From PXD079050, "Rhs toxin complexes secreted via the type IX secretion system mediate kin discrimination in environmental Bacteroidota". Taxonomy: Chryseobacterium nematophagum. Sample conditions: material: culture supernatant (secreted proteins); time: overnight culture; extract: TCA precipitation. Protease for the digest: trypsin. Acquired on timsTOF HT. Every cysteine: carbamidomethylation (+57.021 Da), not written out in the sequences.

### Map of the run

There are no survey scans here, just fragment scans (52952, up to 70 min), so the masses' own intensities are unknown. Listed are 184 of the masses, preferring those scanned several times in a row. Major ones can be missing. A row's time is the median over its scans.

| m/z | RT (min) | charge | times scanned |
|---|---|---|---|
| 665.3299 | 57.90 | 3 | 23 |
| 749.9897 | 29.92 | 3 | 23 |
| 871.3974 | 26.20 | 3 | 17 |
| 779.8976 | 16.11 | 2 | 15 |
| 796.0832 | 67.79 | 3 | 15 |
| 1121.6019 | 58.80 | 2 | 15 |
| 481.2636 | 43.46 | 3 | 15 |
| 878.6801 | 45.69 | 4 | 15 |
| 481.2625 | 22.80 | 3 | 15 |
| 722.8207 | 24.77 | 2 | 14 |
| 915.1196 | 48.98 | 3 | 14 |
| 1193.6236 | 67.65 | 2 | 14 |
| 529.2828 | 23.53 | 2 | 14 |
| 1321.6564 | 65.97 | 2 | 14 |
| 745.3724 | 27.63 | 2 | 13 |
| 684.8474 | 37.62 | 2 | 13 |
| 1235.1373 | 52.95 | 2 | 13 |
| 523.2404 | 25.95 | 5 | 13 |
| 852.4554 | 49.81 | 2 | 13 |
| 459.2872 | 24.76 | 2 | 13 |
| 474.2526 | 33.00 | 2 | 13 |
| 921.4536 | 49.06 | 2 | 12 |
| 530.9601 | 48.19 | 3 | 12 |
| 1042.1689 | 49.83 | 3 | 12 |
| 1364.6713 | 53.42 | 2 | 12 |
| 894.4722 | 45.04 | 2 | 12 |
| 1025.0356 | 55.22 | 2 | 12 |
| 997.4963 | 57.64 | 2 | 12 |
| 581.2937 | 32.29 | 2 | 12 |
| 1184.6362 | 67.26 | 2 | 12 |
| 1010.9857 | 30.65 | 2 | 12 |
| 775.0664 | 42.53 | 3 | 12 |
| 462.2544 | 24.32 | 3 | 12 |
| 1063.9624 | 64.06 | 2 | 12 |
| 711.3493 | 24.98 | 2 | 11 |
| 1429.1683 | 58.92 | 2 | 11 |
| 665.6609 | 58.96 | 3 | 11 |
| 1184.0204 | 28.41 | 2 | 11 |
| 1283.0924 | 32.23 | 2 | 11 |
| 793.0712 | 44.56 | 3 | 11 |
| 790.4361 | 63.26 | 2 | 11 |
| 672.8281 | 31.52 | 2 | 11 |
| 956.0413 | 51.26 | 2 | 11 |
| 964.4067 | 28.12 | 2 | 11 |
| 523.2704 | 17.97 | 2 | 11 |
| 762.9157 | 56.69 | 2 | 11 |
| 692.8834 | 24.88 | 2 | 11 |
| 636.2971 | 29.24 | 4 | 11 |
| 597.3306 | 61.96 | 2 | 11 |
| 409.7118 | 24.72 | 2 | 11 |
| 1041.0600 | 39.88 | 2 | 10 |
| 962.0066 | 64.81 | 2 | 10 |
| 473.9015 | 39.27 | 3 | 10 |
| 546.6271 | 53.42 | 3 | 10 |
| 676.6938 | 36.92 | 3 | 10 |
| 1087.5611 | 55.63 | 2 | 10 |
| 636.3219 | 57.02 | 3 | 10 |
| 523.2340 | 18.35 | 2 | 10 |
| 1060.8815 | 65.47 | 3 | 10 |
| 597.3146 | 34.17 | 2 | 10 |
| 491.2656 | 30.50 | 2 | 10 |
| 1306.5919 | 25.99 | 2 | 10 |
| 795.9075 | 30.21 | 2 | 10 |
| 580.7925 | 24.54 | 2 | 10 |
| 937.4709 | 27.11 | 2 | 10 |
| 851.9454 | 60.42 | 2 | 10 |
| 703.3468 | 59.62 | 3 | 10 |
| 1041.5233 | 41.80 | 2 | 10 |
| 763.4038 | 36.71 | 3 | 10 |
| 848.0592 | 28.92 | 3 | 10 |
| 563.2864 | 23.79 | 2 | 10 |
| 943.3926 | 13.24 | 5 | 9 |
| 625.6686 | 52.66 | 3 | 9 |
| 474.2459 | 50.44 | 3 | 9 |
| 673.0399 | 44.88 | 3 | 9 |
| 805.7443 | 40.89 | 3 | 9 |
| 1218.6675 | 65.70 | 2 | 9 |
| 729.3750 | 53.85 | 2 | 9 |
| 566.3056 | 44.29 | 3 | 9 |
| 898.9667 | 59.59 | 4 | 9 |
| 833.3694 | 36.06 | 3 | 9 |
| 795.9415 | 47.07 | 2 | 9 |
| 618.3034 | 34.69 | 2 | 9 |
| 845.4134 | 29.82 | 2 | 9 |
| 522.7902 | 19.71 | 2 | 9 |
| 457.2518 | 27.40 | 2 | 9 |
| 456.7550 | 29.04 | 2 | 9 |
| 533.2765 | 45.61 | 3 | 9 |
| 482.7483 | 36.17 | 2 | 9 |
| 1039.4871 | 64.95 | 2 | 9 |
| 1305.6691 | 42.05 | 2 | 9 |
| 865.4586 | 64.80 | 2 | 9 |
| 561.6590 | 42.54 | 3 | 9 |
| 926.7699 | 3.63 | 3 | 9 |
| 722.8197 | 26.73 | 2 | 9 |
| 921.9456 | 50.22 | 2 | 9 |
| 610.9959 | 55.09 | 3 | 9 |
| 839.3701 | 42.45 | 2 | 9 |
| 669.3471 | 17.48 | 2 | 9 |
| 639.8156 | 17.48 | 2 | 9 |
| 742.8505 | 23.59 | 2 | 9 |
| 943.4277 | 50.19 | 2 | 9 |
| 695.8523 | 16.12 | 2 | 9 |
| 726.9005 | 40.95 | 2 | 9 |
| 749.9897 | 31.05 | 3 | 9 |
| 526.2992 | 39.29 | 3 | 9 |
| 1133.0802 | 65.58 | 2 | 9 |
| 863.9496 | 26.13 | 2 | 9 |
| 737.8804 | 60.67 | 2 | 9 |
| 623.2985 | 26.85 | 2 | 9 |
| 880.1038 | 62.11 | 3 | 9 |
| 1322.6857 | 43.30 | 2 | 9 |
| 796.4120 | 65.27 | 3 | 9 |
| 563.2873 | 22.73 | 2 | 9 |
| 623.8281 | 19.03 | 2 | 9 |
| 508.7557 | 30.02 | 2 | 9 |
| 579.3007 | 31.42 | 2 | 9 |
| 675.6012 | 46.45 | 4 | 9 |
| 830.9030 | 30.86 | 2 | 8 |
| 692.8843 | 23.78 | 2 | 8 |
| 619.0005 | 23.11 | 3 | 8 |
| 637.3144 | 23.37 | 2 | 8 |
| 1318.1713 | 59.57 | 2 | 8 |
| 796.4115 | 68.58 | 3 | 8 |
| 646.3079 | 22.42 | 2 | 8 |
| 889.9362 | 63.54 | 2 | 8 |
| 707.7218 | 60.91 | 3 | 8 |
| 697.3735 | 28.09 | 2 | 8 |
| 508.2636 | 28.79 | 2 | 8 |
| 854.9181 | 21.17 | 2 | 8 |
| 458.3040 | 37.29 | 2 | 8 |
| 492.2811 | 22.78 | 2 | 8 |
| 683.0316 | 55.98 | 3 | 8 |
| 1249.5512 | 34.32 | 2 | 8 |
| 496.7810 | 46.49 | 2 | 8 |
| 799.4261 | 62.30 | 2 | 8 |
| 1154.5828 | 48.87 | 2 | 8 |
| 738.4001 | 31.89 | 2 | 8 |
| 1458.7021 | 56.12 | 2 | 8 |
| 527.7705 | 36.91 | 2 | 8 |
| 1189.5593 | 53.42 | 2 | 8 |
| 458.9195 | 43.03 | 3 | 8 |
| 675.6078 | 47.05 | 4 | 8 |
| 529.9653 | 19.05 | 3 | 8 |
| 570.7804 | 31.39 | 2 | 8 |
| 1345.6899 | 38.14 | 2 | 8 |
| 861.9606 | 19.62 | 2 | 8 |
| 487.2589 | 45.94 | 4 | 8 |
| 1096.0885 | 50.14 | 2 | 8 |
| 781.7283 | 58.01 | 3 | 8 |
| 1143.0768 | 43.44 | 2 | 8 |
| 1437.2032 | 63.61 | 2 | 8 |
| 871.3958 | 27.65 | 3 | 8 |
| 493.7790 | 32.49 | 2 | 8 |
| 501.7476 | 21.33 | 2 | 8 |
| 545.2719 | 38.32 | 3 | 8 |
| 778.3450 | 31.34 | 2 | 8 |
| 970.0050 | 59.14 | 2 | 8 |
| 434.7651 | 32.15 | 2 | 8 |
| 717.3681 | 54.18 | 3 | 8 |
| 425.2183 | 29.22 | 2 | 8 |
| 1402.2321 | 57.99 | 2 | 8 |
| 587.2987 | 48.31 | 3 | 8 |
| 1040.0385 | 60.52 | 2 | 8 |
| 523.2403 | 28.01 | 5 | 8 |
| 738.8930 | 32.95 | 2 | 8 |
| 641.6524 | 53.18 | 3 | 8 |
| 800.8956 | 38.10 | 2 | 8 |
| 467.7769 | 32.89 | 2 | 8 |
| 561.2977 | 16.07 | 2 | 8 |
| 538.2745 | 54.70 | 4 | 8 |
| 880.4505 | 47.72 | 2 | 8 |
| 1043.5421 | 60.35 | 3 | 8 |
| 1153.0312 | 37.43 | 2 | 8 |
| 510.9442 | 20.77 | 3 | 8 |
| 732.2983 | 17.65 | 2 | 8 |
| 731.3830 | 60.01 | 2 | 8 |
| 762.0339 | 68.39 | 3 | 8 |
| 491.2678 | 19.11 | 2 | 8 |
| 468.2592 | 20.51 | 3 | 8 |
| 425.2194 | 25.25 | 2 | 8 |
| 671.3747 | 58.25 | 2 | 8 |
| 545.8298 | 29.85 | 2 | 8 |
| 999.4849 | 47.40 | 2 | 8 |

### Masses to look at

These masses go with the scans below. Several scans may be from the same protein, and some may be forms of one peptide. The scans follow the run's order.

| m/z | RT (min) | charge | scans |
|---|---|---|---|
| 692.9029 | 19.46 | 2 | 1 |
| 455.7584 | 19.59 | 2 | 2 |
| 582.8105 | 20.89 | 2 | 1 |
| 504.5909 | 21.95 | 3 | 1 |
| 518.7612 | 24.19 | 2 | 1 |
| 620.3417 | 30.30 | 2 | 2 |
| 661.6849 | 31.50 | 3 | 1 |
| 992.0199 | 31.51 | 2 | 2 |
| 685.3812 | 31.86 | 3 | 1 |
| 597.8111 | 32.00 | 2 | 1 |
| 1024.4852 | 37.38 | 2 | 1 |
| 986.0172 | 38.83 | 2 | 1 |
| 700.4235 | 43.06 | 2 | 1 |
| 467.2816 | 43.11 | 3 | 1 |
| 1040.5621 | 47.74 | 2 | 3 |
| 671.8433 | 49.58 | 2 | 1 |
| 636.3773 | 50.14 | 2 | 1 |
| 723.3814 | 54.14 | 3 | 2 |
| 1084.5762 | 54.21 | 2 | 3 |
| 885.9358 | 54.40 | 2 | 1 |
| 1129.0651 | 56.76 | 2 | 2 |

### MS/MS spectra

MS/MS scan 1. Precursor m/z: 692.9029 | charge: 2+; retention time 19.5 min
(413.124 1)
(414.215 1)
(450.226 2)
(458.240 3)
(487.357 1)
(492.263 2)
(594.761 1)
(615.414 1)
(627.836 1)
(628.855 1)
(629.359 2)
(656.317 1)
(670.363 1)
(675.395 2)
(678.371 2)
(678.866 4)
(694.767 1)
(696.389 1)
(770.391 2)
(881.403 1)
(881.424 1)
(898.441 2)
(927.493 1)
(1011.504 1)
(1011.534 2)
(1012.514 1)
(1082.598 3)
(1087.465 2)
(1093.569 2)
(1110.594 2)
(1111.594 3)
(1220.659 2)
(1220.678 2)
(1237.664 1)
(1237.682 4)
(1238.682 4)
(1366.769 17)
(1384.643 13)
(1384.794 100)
Ions assigned: {"y4": 487.357, "y5": 615.414, "b6": 770.391, "b7": 898.441, "b8": 1011.534, "b9": 1110.594, "b10": 1238.682, "b7-NH3": 881.403, "b9-NH3": 1093.569, "b10-H2O": 1220.678, "a9": 1082.598, "parent": 1384.794, "b9 M+1": 1111.594}
Likeliest peptide: QLNEREQLVKK (0.90)
Protein: Phosphoribosylaminoimidazole-succinocarboxamide synthase (purC, A0A3M7TIC6)

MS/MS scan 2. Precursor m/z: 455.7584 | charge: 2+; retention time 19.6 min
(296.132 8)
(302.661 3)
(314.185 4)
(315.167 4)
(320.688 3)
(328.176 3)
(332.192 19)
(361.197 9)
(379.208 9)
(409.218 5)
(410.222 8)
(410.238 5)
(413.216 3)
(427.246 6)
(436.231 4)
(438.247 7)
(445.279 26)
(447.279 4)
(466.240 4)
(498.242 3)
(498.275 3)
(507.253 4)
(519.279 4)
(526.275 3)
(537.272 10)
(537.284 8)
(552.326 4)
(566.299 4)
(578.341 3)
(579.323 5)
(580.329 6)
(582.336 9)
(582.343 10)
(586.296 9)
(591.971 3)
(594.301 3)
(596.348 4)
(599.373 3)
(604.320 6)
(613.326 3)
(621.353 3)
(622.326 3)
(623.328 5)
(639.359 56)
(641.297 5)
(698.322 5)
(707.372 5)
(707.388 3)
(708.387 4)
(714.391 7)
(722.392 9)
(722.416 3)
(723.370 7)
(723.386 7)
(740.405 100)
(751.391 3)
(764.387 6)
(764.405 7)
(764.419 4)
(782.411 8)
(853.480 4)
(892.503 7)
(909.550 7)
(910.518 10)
Ions assigned: {"y3": 332.192, "y4": 445.279, "y5": 582.336, "y6": 639.359, "y7": 740.405, "y8": 853.480, "y8(2+)": 427.246, "b5": 466.240, "b6": 579.323, "b7": 707.388, "b8": 764.405, "y3-NH3": 315.167, "y6-NH3": 622.326, "y7-H2O": 722.392, "y7-NH3": 723.386, "a5": 438.247, "int TGH": 296.132, "int HLQ": 379.208, "int LTGH": 409.218, "int GHLQ": 436.231}
Likeliest peptide: GLTGHLQGK (0.99)
Protein: Teneurin-like YD-shell domain-containing protein (D1632_10710, A0A3M7LBY0)

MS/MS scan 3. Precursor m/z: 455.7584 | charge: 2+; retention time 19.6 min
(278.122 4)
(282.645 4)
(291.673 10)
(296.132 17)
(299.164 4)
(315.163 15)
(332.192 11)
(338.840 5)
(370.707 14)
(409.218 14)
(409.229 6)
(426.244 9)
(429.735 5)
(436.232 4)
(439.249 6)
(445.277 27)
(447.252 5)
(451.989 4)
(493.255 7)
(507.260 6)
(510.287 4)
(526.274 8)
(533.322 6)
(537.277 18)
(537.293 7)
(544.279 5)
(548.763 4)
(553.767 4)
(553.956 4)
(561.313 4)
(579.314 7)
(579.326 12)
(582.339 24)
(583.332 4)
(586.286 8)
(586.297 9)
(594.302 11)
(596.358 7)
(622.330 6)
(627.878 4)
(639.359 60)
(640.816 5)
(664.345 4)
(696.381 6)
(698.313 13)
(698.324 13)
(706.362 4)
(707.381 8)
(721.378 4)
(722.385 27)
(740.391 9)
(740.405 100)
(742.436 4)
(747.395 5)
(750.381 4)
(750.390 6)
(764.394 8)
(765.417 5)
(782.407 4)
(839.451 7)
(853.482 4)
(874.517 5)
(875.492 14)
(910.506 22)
The same precursor as scan 2 and at about the same time. Shared peaks include that scan's b7, b8, y3, y4, y5, y6, y7 and y8.
Ions assigned: {"y3": 332.192, "y4": 445.277, "y5": 582.339, "y5(2+)": 291.673, "y6": 639.359, "y7": 740.405, "y7(2+)": 370.707, "y8": 853.482, "b6": 579.326, "b7": 707.381, "b8": 764.394, "y3-NH3": 315.163, "y6-NH3": 622.330, "y7-H2O": 722.385, "b6-H2O": 561.313, "parent-NH3(2+)": 447.252, "parent": 910.506, "int LTGH": 409.218, "int GHLQ": 436.232}
Likeliest peptide: GLTGHLQGK (0.99)
Protein: Teneurin-like YD-shell domain-containing protein (D1632_10710, A0A3M7LBY0)

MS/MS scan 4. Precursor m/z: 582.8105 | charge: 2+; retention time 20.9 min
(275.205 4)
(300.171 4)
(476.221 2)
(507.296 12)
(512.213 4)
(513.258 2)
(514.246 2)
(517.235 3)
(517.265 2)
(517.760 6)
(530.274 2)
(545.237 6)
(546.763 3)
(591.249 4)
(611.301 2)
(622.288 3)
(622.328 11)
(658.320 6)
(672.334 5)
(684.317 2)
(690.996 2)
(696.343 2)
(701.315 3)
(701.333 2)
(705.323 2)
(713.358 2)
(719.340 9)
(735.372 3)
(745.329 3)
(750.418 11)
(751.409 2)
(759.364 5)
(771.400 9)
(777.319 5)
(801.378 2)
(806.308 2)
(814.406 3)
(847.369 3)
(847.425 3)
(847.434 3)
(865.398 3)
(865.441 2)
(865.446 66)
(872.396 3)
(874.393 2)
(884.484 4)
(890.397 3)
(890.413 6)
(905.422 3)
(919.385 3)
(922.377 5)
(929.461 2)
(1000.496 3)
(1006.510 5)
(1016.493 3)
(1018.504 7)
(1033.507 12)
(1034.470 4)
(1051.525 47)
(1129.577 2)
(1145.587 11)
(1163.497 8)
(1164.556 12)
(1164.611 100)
Ions assigned: {"y2": 275.205, "y4": 507.296, "y5": 622.328, "y6": 750.418, "y7": 865.446, "y8": 1051.525, "b2": 300.171, "b5": 658.320, "b6": 759.364, "b7": 890.413, "b8": 1018.504, "y7-H2O": 847.434, "y8-H2O": 1033.507, "y8-H2O(2+)": 517.265, "b7-H2O": 872.396, "b8-H2O": 1000.496, "parent": 1164.611, "int KDTM": 476.221, "int WDKD": 545.237}
Likeliest peptide: LWDKDTMKK (0.99)
Protein: Phosphoribosylaminoimidazole-succinocarboxamide synthase (purC, A0A3M7TIC6)

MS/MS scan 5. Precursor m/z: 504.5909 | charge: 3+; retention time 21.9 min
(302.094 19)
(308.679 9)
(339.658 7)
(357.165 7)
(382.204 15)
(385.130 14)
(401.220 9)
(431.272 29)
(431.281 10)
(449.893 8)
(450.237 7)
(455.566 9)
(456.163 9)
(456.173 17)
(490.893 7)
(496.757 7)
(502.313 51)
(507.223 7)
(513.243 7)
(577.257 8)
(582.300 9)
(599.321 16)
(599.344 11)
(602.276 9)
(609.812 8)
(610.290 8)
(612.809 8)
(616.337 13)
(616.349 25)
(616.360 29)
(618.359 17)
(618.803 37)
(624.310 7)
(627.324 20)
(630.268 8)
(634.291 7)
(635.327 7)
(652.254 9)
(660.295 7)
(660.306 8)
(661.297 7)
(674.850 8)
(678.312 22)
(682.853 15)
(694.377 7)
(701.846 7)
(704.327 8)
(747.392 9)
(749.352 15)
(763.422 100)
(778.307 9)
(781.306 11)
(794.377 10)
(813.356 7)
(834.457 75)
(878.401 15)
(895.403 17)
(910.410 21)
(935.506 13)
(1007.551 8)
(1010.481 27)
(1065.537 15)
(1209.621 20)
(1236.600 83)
Ions assigned: {"y3": 431.272, "y4": 502.313, "y5": 616.349, "y5(2+)": 308.679, "y6": 763.422, "y7": 834.457, "y8": 935.506, "y11": 1236.600, "y11(2+)": 618.803, "y12(2+)": 682.853, "y12(3+)": 455.566, "b5": 577.257, "b6": 678.312, "b6(2+)": 339.658, "b7": 749.352, "y5-NH3": 599.321, "y11-NH3(2+)": 610.290, "b6-H2O": 660.295, "b8-H2O": 878.401}
Likeliest peptide: FKDDATAFNAQKR (0.99)
Protein: Phosphoribosylaminoimidazole-succinocarboxamide synthase (purC, A0A3M7TIC6)

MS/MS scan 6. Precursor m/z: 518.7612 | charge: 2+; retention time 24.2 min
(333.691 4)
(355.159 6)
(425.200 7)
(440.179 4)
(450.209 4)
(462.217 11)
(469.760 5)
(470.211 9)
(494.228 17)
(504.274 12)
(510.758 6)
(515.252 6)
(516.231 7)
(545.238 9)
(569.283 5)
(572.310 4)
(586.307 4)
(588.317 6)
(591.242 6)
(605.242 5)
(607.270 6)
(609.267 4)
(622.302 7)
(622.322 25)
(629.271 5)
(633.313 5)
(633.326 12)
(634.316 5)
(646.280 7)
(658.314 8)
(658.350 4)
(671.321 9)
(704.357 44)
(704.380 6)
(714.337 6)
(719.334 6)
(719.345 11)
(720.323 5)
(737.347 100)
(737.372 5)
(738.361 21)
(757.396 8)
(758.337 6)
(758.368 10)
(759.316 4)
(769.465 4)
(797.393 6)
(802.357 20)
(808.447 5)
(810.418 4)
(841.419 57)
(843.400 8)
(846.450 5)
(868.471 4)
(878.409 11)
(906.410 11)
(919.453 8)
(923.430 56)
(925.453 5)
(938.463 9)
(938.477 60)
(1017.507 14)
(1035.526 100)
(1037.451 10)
Compared with scan 4, this peptide measures about 128.10 Da lighter. The peaks in common include scan 4's b5. Moved by the same mass: scan 4's y5 to 494.228 (y4 here), y6 to 622.322 (y5 here), y7 to 737.347 (y6 here), y8 to 923.430 (y7 here).
Ions assigned: {"y4": 494.228, "y5": 622.322, "y6": 737.347, "y7": 923.430, "y7(2+)": 462.217, "b5": 658.314, "y6-H2O": 719.334, "y6-NH3": 720.323, "y7-NH3": 906.410, "int WDKD": 545.238}
Likeliest peptide: LWDKDTMK (0.99)
Protein: Phosphoribosylaminoimidazole-succinocarboxamide synthase (purC, A0A3M7TIC6)

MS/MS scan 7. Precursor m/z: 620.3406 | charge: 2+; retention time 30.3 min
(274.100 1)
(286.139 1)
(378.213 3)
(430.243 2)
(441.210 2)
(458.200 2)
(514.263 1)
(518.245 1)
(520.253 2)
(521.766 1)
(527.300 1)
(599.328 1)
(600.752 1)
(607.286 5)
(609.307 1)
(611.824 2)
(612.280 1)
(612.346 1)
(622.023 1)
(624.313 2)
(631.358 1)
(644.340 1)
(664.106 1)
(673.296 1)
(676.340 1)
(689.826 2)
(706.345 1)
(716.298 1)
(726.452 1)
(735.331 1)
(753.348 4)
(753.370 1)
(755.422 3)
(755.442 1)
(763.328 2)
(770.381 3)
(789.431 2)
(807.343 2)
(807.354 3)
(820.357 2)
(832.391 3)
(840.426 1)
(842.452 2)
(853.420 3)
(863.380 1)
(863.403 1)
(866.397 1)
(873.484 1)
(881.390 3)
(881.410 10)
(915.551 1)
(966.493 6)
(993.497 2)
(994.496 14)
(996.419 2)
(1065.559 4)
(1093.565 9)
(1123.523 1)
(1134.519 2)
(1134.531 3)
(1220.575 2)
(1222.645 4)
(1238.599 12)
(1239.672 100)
Ions assigned: {"b5": 624.313, "b6": 753.348, "b7": 881.410, "b7(2+)": 441.210, "b8": 994.496, "b9": 1093.565, "y6-NH3": 755.442, "b5-NH3": 607.286, "b7-H2O": 863.403, "a7": 853.420, "parent-NH3(2+)": 611.824, "parent": 1239.672}
Likeliest peptide: [Gln->pyro-Glu]-QLNEREQLVK (0.95)
Protein: Phosphoribosylaminoimidazole-succinocarboxamide synthase (purC, A0A3M7TIC6)

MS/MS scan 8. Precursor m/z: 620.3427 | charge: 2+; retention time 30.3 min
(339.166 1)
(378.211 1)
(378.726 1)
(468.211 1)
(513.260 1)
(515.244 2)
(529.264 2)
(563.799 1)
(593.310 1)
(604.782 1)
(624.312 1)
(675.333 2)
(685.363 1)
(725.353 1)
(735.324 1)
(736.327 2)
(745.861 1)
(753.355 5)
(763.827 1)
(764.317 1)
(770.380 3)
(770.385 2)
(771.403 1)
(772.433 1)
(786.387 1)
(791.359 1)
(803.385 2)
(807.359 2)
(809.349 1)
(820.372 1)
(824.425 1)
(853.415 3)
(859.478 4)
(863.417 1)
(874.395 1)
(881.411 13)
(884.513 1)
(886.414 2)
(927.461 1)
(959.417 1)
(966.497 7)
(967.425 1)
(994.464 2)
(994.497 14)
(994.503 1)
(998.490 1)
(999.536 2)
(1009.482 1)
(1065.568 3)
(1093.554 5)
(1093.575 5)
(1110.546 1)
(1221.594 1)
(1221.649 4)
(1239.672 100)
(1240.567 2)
The same precursor as scan 7 and at about the same time. The peaks in common include scan 7's b5, b6, b7, b8 and b9.
Ions assigned: {"b3": 339.166, "b4": 468.211, "b5": 624.312, "b6": 753.355, "b7": 881.411, "b8": 994.497, "b9": 1093.554, "b6-NH3": 736.327, "a7": 853.415, "a8": 966.497, "a9": 1065.568, "parent": 1239.672}
Likeliest peptide: [Gln->pyro-Glu]-QLNEREQLVK (0.99)
Protein: Phosphoribosylaminoimidazole-succinocarboxamide synthase (purC, A0A3M7TIC6)

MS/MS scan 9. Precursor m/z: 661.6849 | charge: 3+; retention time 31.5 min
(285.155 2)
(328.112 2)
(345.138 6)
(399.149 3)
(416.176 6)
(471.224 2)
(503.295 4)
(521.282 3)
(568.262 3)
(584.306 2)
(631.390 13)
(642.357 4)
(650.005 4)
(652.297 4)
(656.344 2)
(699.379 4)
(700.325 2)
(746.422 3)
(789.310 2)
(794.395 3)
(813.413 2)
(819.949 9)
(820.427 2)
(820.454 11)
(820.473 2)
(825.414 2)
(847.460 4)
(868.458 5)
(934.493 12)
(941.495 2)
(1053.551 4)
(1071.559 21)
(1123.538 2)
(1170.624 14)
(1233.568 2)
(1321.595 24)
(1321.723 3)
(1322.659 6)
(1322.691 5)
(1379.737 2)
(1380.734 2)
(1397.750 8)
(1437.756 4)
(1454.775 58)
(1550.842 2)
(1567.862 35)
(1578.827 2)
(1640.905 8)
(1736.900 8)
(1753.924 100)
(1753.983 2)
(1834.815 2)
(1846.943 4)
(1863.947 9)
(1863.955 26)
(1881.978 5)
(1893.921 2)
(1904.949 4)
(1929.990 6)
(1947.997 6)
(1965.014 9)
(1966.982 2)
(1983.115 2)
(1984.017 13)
Ions assigned: {"y5": 503.295, "y6": 631.390, "y7": 746.422, "y8": 847.460, "y9": 934.493, "y10": 1071.559, "y11": 1170.624, "y12(2+)": 642.357, "y13": 1397.750, "y13(2+)": 699.379, "y14": 1454.775, "y15": 1567.862, "y16(2+)": 819.949, "y17": 1753.924, "y18": 1881.978, "y18(2+)": 941.495, "b3": 345.138, "b4": 416.176, "b7": 700.325, "b8": 813.413, "y10-H2O": 1053.551, "y13-H2O": 1379.737, "y13-NH3": 1380.734, "y14-NH3": 1437.756, "y15-NH3": 1550.842, "y17-NH3": 1736.900, "y17-H2O(2+)": 868.458, "y18-H2O": 1863.955, "b3-NH3": 328.112, "b4-NH3": 399.149, "int LGN": 285.155, "y16(2+) M+1": 820.454}
Likeliest peptide: TQDALGNIVHSTDKGGTIR (0.99)
Protein: Teneurin-like YD-shell domain-containing protein (D1632_10710, A0A3M7LBY0)

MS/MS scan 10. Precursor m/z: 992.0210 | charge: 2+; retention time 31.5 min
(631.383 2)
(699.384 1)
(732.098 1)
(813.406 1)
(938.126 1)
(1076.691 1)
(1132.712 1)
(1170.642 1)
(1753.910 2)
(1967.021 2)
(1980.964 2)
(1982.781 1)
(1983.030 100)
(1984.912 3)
Same neutral mass as scan 9, at another charge and at about the same time. Recurring here: scan 9's b8, y6, y11, y13(2+) and y17.
Ions assigned: {"y6": 631.383, "y11": 1170.642, "y13(2+)": 699.384, "y17": 1753.910, "b8": 813.406}
Likeliest peptide: TQDALGNIVHSTDKGGTIR (0.60)
Protein: Teneurin-like YD-shell domain-containing protein (D1632_10710, A0A3M7LBY0), if the peptide is right

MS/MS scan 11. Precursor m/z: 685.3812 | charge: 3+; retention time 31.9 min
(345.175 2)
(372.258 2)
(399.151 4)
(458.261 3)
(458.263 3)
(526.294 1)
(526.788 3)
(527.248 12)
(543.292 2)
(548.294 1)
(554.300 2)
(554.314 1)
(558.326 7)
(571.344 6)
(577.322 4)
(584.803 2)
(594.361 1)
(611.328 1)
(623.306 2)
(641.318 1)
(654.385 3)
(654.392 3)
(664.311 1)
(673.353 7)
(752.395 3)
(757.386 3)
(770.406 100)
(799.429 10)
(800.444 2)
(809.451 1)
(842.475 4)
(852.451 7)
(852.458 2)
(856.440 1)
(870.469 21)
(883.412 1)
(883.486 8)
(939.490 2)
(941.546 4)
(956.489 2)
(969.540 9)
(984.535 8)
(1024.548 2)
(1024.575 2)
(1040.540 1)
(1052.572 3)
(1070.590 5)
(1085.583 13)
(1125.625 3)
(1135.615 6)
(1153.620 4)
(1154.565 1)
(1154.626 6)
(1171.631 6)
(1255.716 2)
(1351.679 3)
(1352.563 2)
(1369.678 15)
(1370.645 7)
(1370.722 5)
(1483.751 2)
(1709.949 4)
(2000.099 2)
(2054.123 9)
Ions assigned: {"y3": 372.258, "y5": 558.326, "y6": 673.353, "y7": 770.406, "y8": 883.486, "y9": 984.535, "y10": 1085.583, "y10(2+)": 543.292, "y15": 1483.751, "y17": 1709.949, "b3": 345.175, "b4": 458.261, "b5": 571.344, "b8": 799.429, "b9": 870.469, "b10": 969.540, "b11": 1070.590, "b12": 1171.631, "y7-H2O": 752.395, "b5-NH3": 554.314, "b6-NH3": 611.328, "b9-H2O": 852.458, "b11-H2O": 1052.572, "b11-H2O(2+)": 526.788, "b12-H2O": 1153.620, "b12-NH3": 1154.626, "b12-H2O(2+)": 577.322, "a9": 842.475, "a10": 941.546, "parent": 2054.123, "int PDAD": 399.151, "int PDADK": 527.248}
Likeliest peptide: TDKLIGGNAVTTIPDADKPK (0.99)
Protein: Teneurin-like YD-shell domain-containing protein (D1632_10710, A0A3M7LBY0)

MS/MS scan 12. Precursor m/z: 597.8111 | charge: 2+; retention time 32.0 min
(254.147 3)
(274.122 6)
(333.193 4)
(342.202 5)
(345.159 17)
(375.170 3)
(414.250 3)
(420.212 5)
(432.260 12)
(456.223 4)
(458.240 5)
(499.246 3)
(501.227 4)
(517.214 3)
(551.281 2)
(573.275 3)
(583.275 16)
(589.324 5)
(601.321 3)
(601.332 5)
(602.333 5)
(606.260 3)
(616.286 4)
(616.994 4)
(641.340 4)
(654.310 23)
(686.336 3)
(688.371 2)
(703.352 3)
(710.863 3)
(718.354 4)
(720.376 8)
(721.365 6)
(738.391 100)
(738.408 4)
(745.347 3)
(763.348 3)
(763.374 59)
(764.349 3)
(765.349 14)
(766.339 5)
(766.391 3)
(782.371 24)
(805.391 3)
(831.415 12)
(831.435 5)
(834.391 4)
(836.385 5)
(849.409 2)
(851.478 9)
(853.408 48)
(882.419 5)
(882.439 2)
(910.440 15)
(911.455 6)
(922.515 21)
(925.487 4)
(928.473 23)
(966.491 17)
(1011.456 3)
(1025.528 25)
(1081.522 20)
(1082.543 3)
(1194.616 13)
Ions assigned: {"y4": 420.212, "y5": 583.275, "y6": 654.310, "y7": 782.371, "y8": 853.408, "y9": 966.491, "y10": 1081.522, "b3": 342.202, "y7-NH3": 765.349, "y8-NH3": 836.385}
Likeliest peptide: IDIAQAYGDTK (0.99)
Protein: Teneurin-like YD-shell domain-containing protein (D1632_10710, A0A3M7LBY0)

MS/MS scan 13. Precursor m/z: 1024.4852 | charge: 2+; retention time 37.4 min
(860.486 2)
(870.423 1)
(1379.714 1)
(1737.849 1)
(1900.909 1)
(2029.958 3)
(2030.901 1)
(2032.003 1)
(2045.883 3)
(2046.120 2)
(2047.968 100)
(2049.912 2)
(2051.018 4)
Ions assigned: {"y8": 860.486, "y13": 1379.714, "y16": 1737.849, "y17": 1900.909, "parent": 2047.968}
Likeliest peptide: FYNEDGSFEVVKDNVTGK (0.60)
Protein: Teneurin-like YD-shell domain-containing protein (D1632_10710, A0A3M7LBY0), if the peptide is right

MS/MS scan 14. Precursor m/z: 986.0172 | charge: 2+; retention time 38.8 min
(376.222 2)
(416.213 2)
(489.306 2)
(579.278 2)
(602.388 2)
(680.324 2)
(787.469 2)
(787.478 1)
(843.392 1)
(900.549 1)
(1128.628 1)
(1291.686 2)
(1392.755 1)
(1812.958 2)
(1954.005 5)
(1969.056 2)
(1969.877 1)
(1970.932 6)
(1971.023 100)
Ions assigned: {"y3": 376.222, "y4": 489.306, "y5": 602.388, "y7": 787.469, "y8": 900.549, "y10": 1128.628, "y11": 1291.686, "y12": 1392.755, "y15": 1812.958, "b4": 416.213, "b5": 579.278, "b6": 680.324, "b7": 843.392, "parent": 1971.023}
Likeliest peptide: GTKEYTYNNLGQLITQK (0.99)
Protein: Teneurin-like YD-shell domain-containing protein (D1632_10710, A0A3M7LBY0)

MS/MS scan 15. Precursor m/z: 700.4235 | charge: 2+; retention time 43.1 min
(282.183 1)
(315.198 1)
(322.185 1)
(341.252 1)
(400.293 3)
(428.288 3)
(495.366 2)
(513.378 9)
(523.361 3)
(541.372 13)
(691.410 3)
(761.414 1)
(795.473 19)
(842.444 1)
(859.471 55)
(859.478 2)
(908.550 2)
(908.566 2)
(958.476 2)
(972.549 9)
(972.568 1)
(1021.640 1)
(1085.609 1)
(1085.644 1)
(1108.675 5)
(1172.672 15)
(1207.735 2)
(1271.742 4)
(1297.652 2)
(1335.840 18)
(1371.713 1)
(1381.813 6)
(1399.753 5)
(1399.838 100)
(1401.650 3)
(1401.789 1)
Ions assigned: {"y7": 859.471, "y8": 972.549, "y9": 1085.644, "y10": 1172.672, "y11": 1271.742, "b4": 428.288, "b5": 541.372, "y7-CH4SO": 795.473, "y7-NH3": 842.444, "y9-CH4SO": 1021.640, "y10-CH4SO": 1108.675, "y11-CH4SO": 1207.735, "b5-H2O": 523.361, "a4": 400.293, "a5": 513.378, "parent-H2O(2+)": 691.410, "parent": 1399.838}
Likeliest peptide: KVSIIPLEM[Oxidation]VVR (0.90)
Protein: Phosphoribosylaminoimidazole-succinocarboxamide synthase (purC, A0A3M7TIC6)

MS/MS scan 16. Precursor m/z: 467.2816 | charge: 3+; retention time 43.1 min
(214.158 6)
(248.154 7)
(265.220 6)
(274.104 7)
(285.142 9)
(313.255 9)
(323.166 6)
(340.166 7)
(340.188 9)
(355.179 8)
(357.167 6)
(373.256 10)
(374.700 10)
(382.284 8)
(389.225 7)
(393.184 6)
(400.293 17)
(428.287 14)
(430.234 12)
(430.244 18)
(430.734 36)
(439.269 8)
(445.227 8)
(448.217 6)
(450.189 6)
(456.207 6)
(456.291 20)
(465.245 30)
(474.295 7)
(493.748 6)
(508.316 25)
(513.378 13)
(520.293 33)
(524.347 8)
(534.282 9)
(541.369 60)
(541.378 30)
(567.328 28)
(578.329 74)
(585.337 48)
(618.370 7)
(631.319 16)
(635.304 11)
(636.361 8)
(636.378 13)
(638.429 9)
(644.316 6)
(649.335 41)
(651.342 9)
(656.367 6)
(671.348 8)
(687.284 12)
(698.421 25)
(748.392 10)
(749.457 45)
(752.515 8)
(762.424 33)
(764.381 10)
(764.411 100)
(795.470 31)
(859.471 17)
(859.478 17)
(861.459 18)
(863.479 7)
Same neutral mass as scan 15, in a different charge state and at about the same time. Recurring here: that scan's b4, b5 and y7.
Ions assigned: {"y3": 373.256, "y4": 520.293, "y5": 649.335, "y6": 762.424, "y7": 859.471, "y7(2+)": 430.244, "y11(2+)": 636.378, "b4": 428.287, "b5": 541.369, "b6": 638.429, "y4-CH4SO": 456.291, "y5-CH4SO": 585.337, "y5-H2O": 631.319, "y6-CH4SO": 698.421, "y7-CH4SO": 795.470, "y10-NH3(2+)": 578.329, "b5-NH3": 524.347, "a4": 400.293, "a5": 513.378, "int PLE": 340.188}
Likeliest peptide: KVSIIPLEM[Oxidation]VVR (0.99)
Protein: Phosphoribosylaminoimidazole-succinocarboxamide synthase (purC, A0A3M7TIC6)

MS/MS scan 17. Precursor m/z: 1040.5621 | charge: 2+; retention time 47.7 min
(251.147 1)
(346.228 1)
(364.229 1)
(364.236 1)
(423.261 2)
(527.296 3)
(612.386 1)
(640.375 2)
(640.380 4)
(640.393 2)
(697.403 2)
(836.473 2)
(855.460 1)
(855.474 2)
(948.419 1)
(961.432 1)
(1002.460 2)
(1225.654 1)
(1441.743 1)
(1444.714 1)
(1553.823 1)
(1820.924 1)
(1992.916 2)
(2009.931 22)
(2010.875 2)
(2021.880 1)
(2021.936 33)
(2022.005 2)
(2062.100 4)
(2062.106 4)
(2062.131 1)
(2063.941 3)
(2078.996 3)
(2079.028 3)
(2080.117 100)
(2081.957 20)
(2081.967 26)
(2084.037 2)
Ions assigned: {"y3": 423.261, "y10": 1225.654, "y14": 1553.823, "b2": 251.147, "b3": 364.236, "b4": 527.296, "b5": 640.380, "b6": 697.403, "b8": 855.474, "b16": 1820.924, "b3-H2O": 346.228, "a5": 612.386, "parent": 2080.117}
Likeliest peptide: HILYIGGTPYESNIVYLK (0.90)
Protein: Teneurin-like YD-shell domain-containing protein (D1632_10710, A0A3M7LBY0)

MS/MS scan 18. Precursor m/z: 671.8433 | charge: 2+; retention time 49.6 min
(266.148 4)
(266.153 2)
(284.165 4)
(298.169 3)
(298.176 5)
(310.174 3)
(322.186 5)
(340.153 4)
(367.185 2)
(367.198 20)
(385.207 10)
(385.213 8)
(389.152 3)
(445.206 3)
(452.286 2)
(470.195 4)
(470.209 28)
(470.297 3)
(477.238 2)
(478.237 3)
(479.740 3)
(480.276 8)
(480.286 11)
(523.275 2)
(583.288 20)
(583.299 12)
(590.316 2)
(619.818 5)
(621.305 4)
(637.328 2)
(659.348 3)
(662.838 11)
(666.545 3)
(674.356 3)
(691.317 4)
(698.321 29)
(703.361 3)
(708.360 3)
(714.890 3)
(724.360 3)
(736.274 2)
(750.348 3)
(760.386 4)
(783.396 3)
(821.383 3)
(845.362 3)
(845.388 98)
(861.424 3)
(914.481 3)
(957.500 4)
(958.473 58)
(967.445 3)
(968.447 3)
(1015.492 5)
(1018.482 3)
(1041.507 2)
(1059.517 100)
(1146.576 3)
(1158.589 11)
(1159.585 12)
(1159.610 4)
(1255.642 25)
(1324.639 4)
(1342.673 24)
Ions assigned: {"y2": 310.174, "y3": 470.209, "y4": 583.288, "y5": 698.321, "y6": 845.388, "y7": 958.473, "y7(2+)": 479.740, "y8": 1059.517, "y9": 1158.589, "y10": 1255.642, "b3": 284.165, "b4": 385.207, "b7": 760.386, "y8-H2O": 1041.507, "y10-NH3(2+)": 619.818, "b3-H2O": 266.148, "b4-H2O": 367.198, "b5-H2O": 480.286, "b9-H2O": 1015.492, "parent-H2O(2+)": 662.838, "parent": 1342.673, "int PVT": 298.176, "int DIC": 389.152, "int TIFD": 477.238, "y9 M+1": 1159.585}
Likeliest peptide: SPVTIFDICYK (0.99)
Protein: Phosphoribosylaminoimidazole-succinocarboxamide synthase (purC, A0A3M7TIC6)

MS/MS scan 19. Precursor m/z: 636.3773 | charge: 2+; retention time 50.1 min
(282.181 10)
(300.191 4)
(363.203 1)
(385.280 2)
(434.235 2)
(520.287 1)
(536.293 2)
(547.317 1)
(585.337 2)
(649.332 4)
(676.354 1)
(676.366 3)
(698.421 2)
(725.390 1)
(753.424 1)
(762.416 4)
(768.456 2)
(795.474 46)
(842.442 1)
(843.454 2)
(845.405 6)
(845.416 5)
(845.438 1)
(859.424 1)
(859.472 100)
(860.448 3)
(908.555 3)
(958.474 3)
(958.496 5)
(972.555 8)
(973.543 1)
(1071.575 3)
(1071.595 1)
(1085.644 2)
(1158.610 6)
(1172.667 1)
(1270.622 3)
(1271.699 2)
Against scan 16, the neutral mass is about 128.08 Da lighter. Shared peaks include that scan's y4, y5, y6 and y7.
Ions assigned: {"y4": 520.287, "y5": 649.332, "y6": 762.416, "y7": 859.472, "y8": 972.555, "y9": 1085.644, "y10": 1172.667, "b3": 300.191, "y5-CH4SO": 585.337, "y6-CH4SO": 698.421, "y7-CH4SO": 795.474, "y7-NH3": 842.442, "y8-CH4SO": 908.555, "b3-H2O": 282.181}
Likeliest peptide: VSIIPLEM[Oxidation]VVR (0.99)
Protein: Phosphoribosylaminoimidazole-succinocarboxamide synthase (purC, A0A3M7TIC6)

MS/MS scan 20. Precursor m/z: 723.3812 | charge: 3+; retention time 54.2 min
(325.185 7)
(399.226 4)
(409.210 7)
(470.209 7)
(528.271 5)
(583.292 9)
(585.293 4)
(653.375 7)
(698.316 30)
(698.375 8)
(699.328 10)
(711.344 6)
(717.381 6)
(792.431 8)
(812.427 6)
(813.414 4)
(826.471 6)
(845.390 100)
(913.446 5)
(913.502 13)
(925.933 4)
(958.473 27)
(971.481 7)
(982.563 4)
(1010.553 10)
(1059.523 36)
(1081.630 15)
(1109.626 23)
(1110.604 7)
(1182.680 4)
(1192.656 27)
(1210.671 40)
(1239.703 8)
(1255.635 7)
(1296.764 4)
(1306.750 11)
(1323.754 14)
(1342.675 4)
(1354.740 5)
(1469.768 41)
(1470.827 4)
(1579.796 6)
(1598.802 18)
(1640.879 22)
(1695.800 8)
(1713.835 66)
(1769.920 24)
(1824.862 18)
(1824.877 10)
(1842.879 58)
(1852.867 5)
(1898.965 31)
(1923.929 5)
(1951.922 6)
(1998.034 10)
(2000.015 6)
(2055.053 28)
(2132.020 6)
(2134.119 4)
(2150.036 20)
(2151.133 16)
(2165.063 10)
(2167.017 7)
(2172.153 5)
Relative to scan 18, this peptide measures about 825.45 Da heavier. Shared peaks include that scan's y3, y4, y5, y6, y7, y8 and y10. Shifted by that mass: that scan's b3 to 1109.626 (b11 here), b4 to 1210.671 (b12 here).
Ions assigned: {"y3": 470.209, "y4": 583.292, "y5": 698.316, "y6": 845.390, "y7": 958.473, "y8": 1059.523, "y10": 1255.635, "y11": 1342.675, "y13(2+)": 792.431, "y14": 1640.879, "y15": 1769.920, "y16": 1898.965, "y17": 1998.034, "y18": 2055.053, "b4": 399.226, "b5": 528.271, "b6": 585.293, "b7": 698.375, "b8": 826.471, "b9": 913.502, "b10": 1010.553, "b11": 1109.626, "b12": 1210.671, "b13": 1323.754, "b14": 1470.827, "y14-NH3(2+)": 812.427, "b12-H2O": 1192.656, "b13-H2O(2+)": 653.375, "a10": 982.563, "a11": 1081.630, "a12": 1182.680, "parent-H2O(3+)": 717.381}
Likeliest peptide: LGVEEGIKSPVTIFDICYK (0.99)
Protein: Phosphoribosylaminoimidazole-succinocarboxamide synthase (purC, A0A3M7TIC6)

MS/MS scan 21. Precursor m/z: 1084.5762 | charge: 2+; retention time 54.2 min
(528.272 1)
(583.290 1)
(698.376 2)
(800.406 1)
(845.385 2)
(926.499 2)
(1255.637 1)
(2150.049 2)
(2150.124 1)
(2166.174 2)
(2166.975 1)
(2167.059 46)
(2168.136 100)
The same neutral mass as scan 20, at another charge and at about the same time. The peaks in common include scan 20's b7, y4, y6 and y10.
Ions assigned: {"y4": 583.290, "y6": 845.385, "y10": 1255.637, "b7": 698.376, "parent": 2168.136}
Likeliest peptide: LGVEEGIKSPVTIFDICYK (0.90)
Protein: Phosphoribosylaminoimidazole-succinocarboxamide synthase (purC, A0A3M7TIC6)

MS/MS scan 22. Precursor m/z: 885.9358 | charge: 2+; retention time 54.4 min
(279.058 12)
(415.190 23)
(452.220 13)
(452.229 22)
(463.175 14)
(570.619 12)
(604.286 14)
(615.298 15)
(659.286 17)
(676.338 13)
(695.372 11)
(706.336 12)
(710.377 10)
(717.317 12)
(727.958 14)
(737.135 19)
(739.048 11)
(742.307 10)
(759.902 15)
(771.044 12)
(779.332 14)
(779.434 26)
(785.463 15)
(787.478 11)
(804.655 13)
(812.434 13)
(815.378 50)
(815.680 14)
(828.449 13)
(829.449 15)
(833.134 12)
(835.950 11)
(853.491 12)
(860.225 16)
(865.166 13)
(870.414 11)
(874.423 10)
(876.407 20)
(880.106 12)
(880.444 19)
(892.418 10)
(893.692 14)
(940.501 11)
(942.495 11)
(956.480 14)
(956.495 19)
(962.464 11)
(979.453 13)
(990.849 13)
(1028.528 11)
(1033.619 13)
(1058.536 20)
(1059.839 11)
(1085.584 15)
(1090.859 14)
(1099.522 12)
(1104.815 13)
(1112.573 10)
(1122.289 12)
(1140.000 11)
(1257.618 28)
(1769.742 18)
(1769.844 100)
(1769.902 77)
Ions assigned: {"y3": 452.229, "y7": 956.480, "y10": 1257.618, "b4": 415.190, "b6": 615.298, "b8": 815.378, "y5-H2O": 676.338}
Likeliest peptide: DLGEVTEAYVEIYNR (0.90)
Protein: Phosphoribosylaminoimidazole-succinocarboxamide synthase (purC, A0A3M7TIC6)

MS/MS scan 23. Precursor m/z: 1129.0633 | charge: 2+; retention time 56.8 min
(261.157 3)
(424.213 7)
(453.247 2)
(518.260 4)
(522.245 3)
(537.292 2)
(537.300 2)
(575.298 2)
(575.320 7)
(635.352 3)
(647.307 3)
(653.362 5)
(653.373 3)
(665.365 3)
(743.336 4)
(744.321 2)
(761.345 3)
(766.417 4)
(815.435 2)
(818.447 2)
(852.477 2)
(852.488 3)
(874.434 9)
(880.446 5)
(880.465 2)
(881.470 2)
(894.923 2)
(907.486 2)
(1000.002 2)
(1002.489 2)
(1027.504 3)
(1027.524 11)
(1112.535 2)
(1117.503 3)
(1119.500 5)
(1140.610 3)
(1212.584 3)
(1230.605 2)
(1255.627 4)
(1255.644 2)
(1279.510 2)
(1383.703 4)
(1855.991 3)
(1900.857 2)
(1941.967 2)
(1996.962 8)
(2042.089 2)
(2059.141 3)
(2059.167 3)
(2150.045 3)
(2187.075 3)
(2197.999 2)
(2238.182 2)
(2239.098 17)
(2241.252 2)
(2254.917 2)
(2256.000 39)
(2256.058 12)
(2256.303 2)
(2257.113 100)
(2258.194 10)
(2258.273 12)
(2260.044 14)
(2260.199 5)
Ions assigned: {"y3": 424.213, "y4": 537.300, "y5": 665.365, "y6": 766.417, "y7": 880.446, "y8": 1027.524, "y9": 1140.610, "y10": 1255.627, "y11": 1383.703, "b2": 261.157, "b5": 518.260, "b6": 647.307, "b7": 761.345, "b8": 874.434, "b9": 1002.489, "b10": 1117.503, "b11": 1230.605, "b17": 1996.962, "b7-H2O": 743.336, "b7-NH3": 744.321, "b11-H2O": 1212.584, "parent": 2257.113}
Likeliest peptide: FLAADENIQDIFNTQIYNK (0.99)
Protein: Teneurin-like YD-shell domain-containing protein (D1632_10710, A0A3M7LBY0)

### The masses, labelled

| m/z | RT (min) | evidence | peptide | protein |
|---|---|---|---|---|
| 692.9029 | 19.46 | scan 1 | QLNEREQLVKK | purC |
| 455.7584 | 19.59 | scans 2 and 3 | GLTGHLQGK | Teneurin-like YD-shell domain-containing protein (A0A3M7LBY0) |
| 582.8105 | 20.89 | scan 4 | LWDKDTMKK | purC |
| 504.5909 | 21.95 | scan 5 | FKDDATAFNAQKR | purC |
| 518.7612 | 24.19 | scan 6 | LWDKDTMK | purC |
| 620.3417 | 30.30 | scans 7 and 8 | [Gln->pyro-Glu]-QLNEREQLVK | purC |
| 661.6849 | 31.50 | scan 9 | TQDALGNIVHSTDKGGTIR | Teneurin-like YD-shell domain-containing protein (A0A3M7LBY0) |
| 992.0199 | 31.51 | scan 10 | TQDALGNIVHSTDKGGTIR (uncertain) | Teneurin-like YD-shell domain-containing protein (A0A3M7LBY0), if the peptide is right |
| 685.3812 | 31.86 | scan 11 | TDKLIGGNAVTTIPDADKPK | Teneurin-like YD-shell domain-containing protein (A0A3M7LBY0) |
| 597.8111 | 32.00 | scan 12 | IDIAQAYGDTK | Teneurin-like YD-shell domain-containing protein (A0A3M7LBY0) |
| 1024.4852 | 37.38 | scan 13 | FYNEDGSFEVVKDNVTGK (uncertain) | Teneurin-like YD-shell domain-containing protein (A0A3M7LBY0), if the peptide is right |
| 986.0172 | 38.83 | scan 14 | GTKEYTYNNLGQLITQK | Teneurin-like YD-shell domain-containing protein (A0A3M7LBY0) |
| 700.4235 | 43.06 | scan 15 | KVSIIPLEM[Oxidation]VVR | purC |
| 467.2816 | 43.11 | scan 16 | KVSIIPLEM[Oxidation]VVR | purC |
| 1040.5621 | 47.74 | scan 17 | HILYIGGTPYESNIVYLK | Teneurin-like YD-shell domain-containing protein (A0A3M7LBY0) |
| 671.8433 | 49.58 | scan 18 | SPVTIFDICYK | purC |
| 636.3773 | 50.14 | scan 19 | VSIIPLEM[Oxidation]VVR | purC |
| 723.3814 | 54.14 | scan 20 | LGVEEGIKSPVTIFDICYK | purC |
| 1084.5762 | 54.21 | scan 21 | LGVEEGIKSPVTIFDICYK | purC |
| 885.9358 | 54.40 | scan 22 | DLGEVTEAYVEIYNR | purC |
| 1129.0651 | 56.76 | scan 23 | FLAADENIQDIFNTQIYNK | Teneurin-like YD-shell domain-containing protein (A0A3M7LBY0) |

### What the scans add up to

- Scans 1, 4, 5, 6, 7, 8, 15, 16, 18, 19, 20, 21 and 22: 10 peptides of Phosphoribosylaminoimidazole-succinocarboxamide synthase (purC, A0A3M7TIC6). These scans cover residues 28-40, 73-94, 105-123, 201-209 and 218-232 of its 239 residues.
- Scans 2, 3, 9, 11, 12, 14, 17 and 23: 7 peptides of Teneurin-like YD-shell domain-containing protein (D1632_10710, A0A3M7LBY0). These scans cover residues 218-226, 299-318, 391-401, 644-662, 720-736, 1067-1084 and 1182-1200 of its 1336 residues. Scans 10 and 13 may belong here too.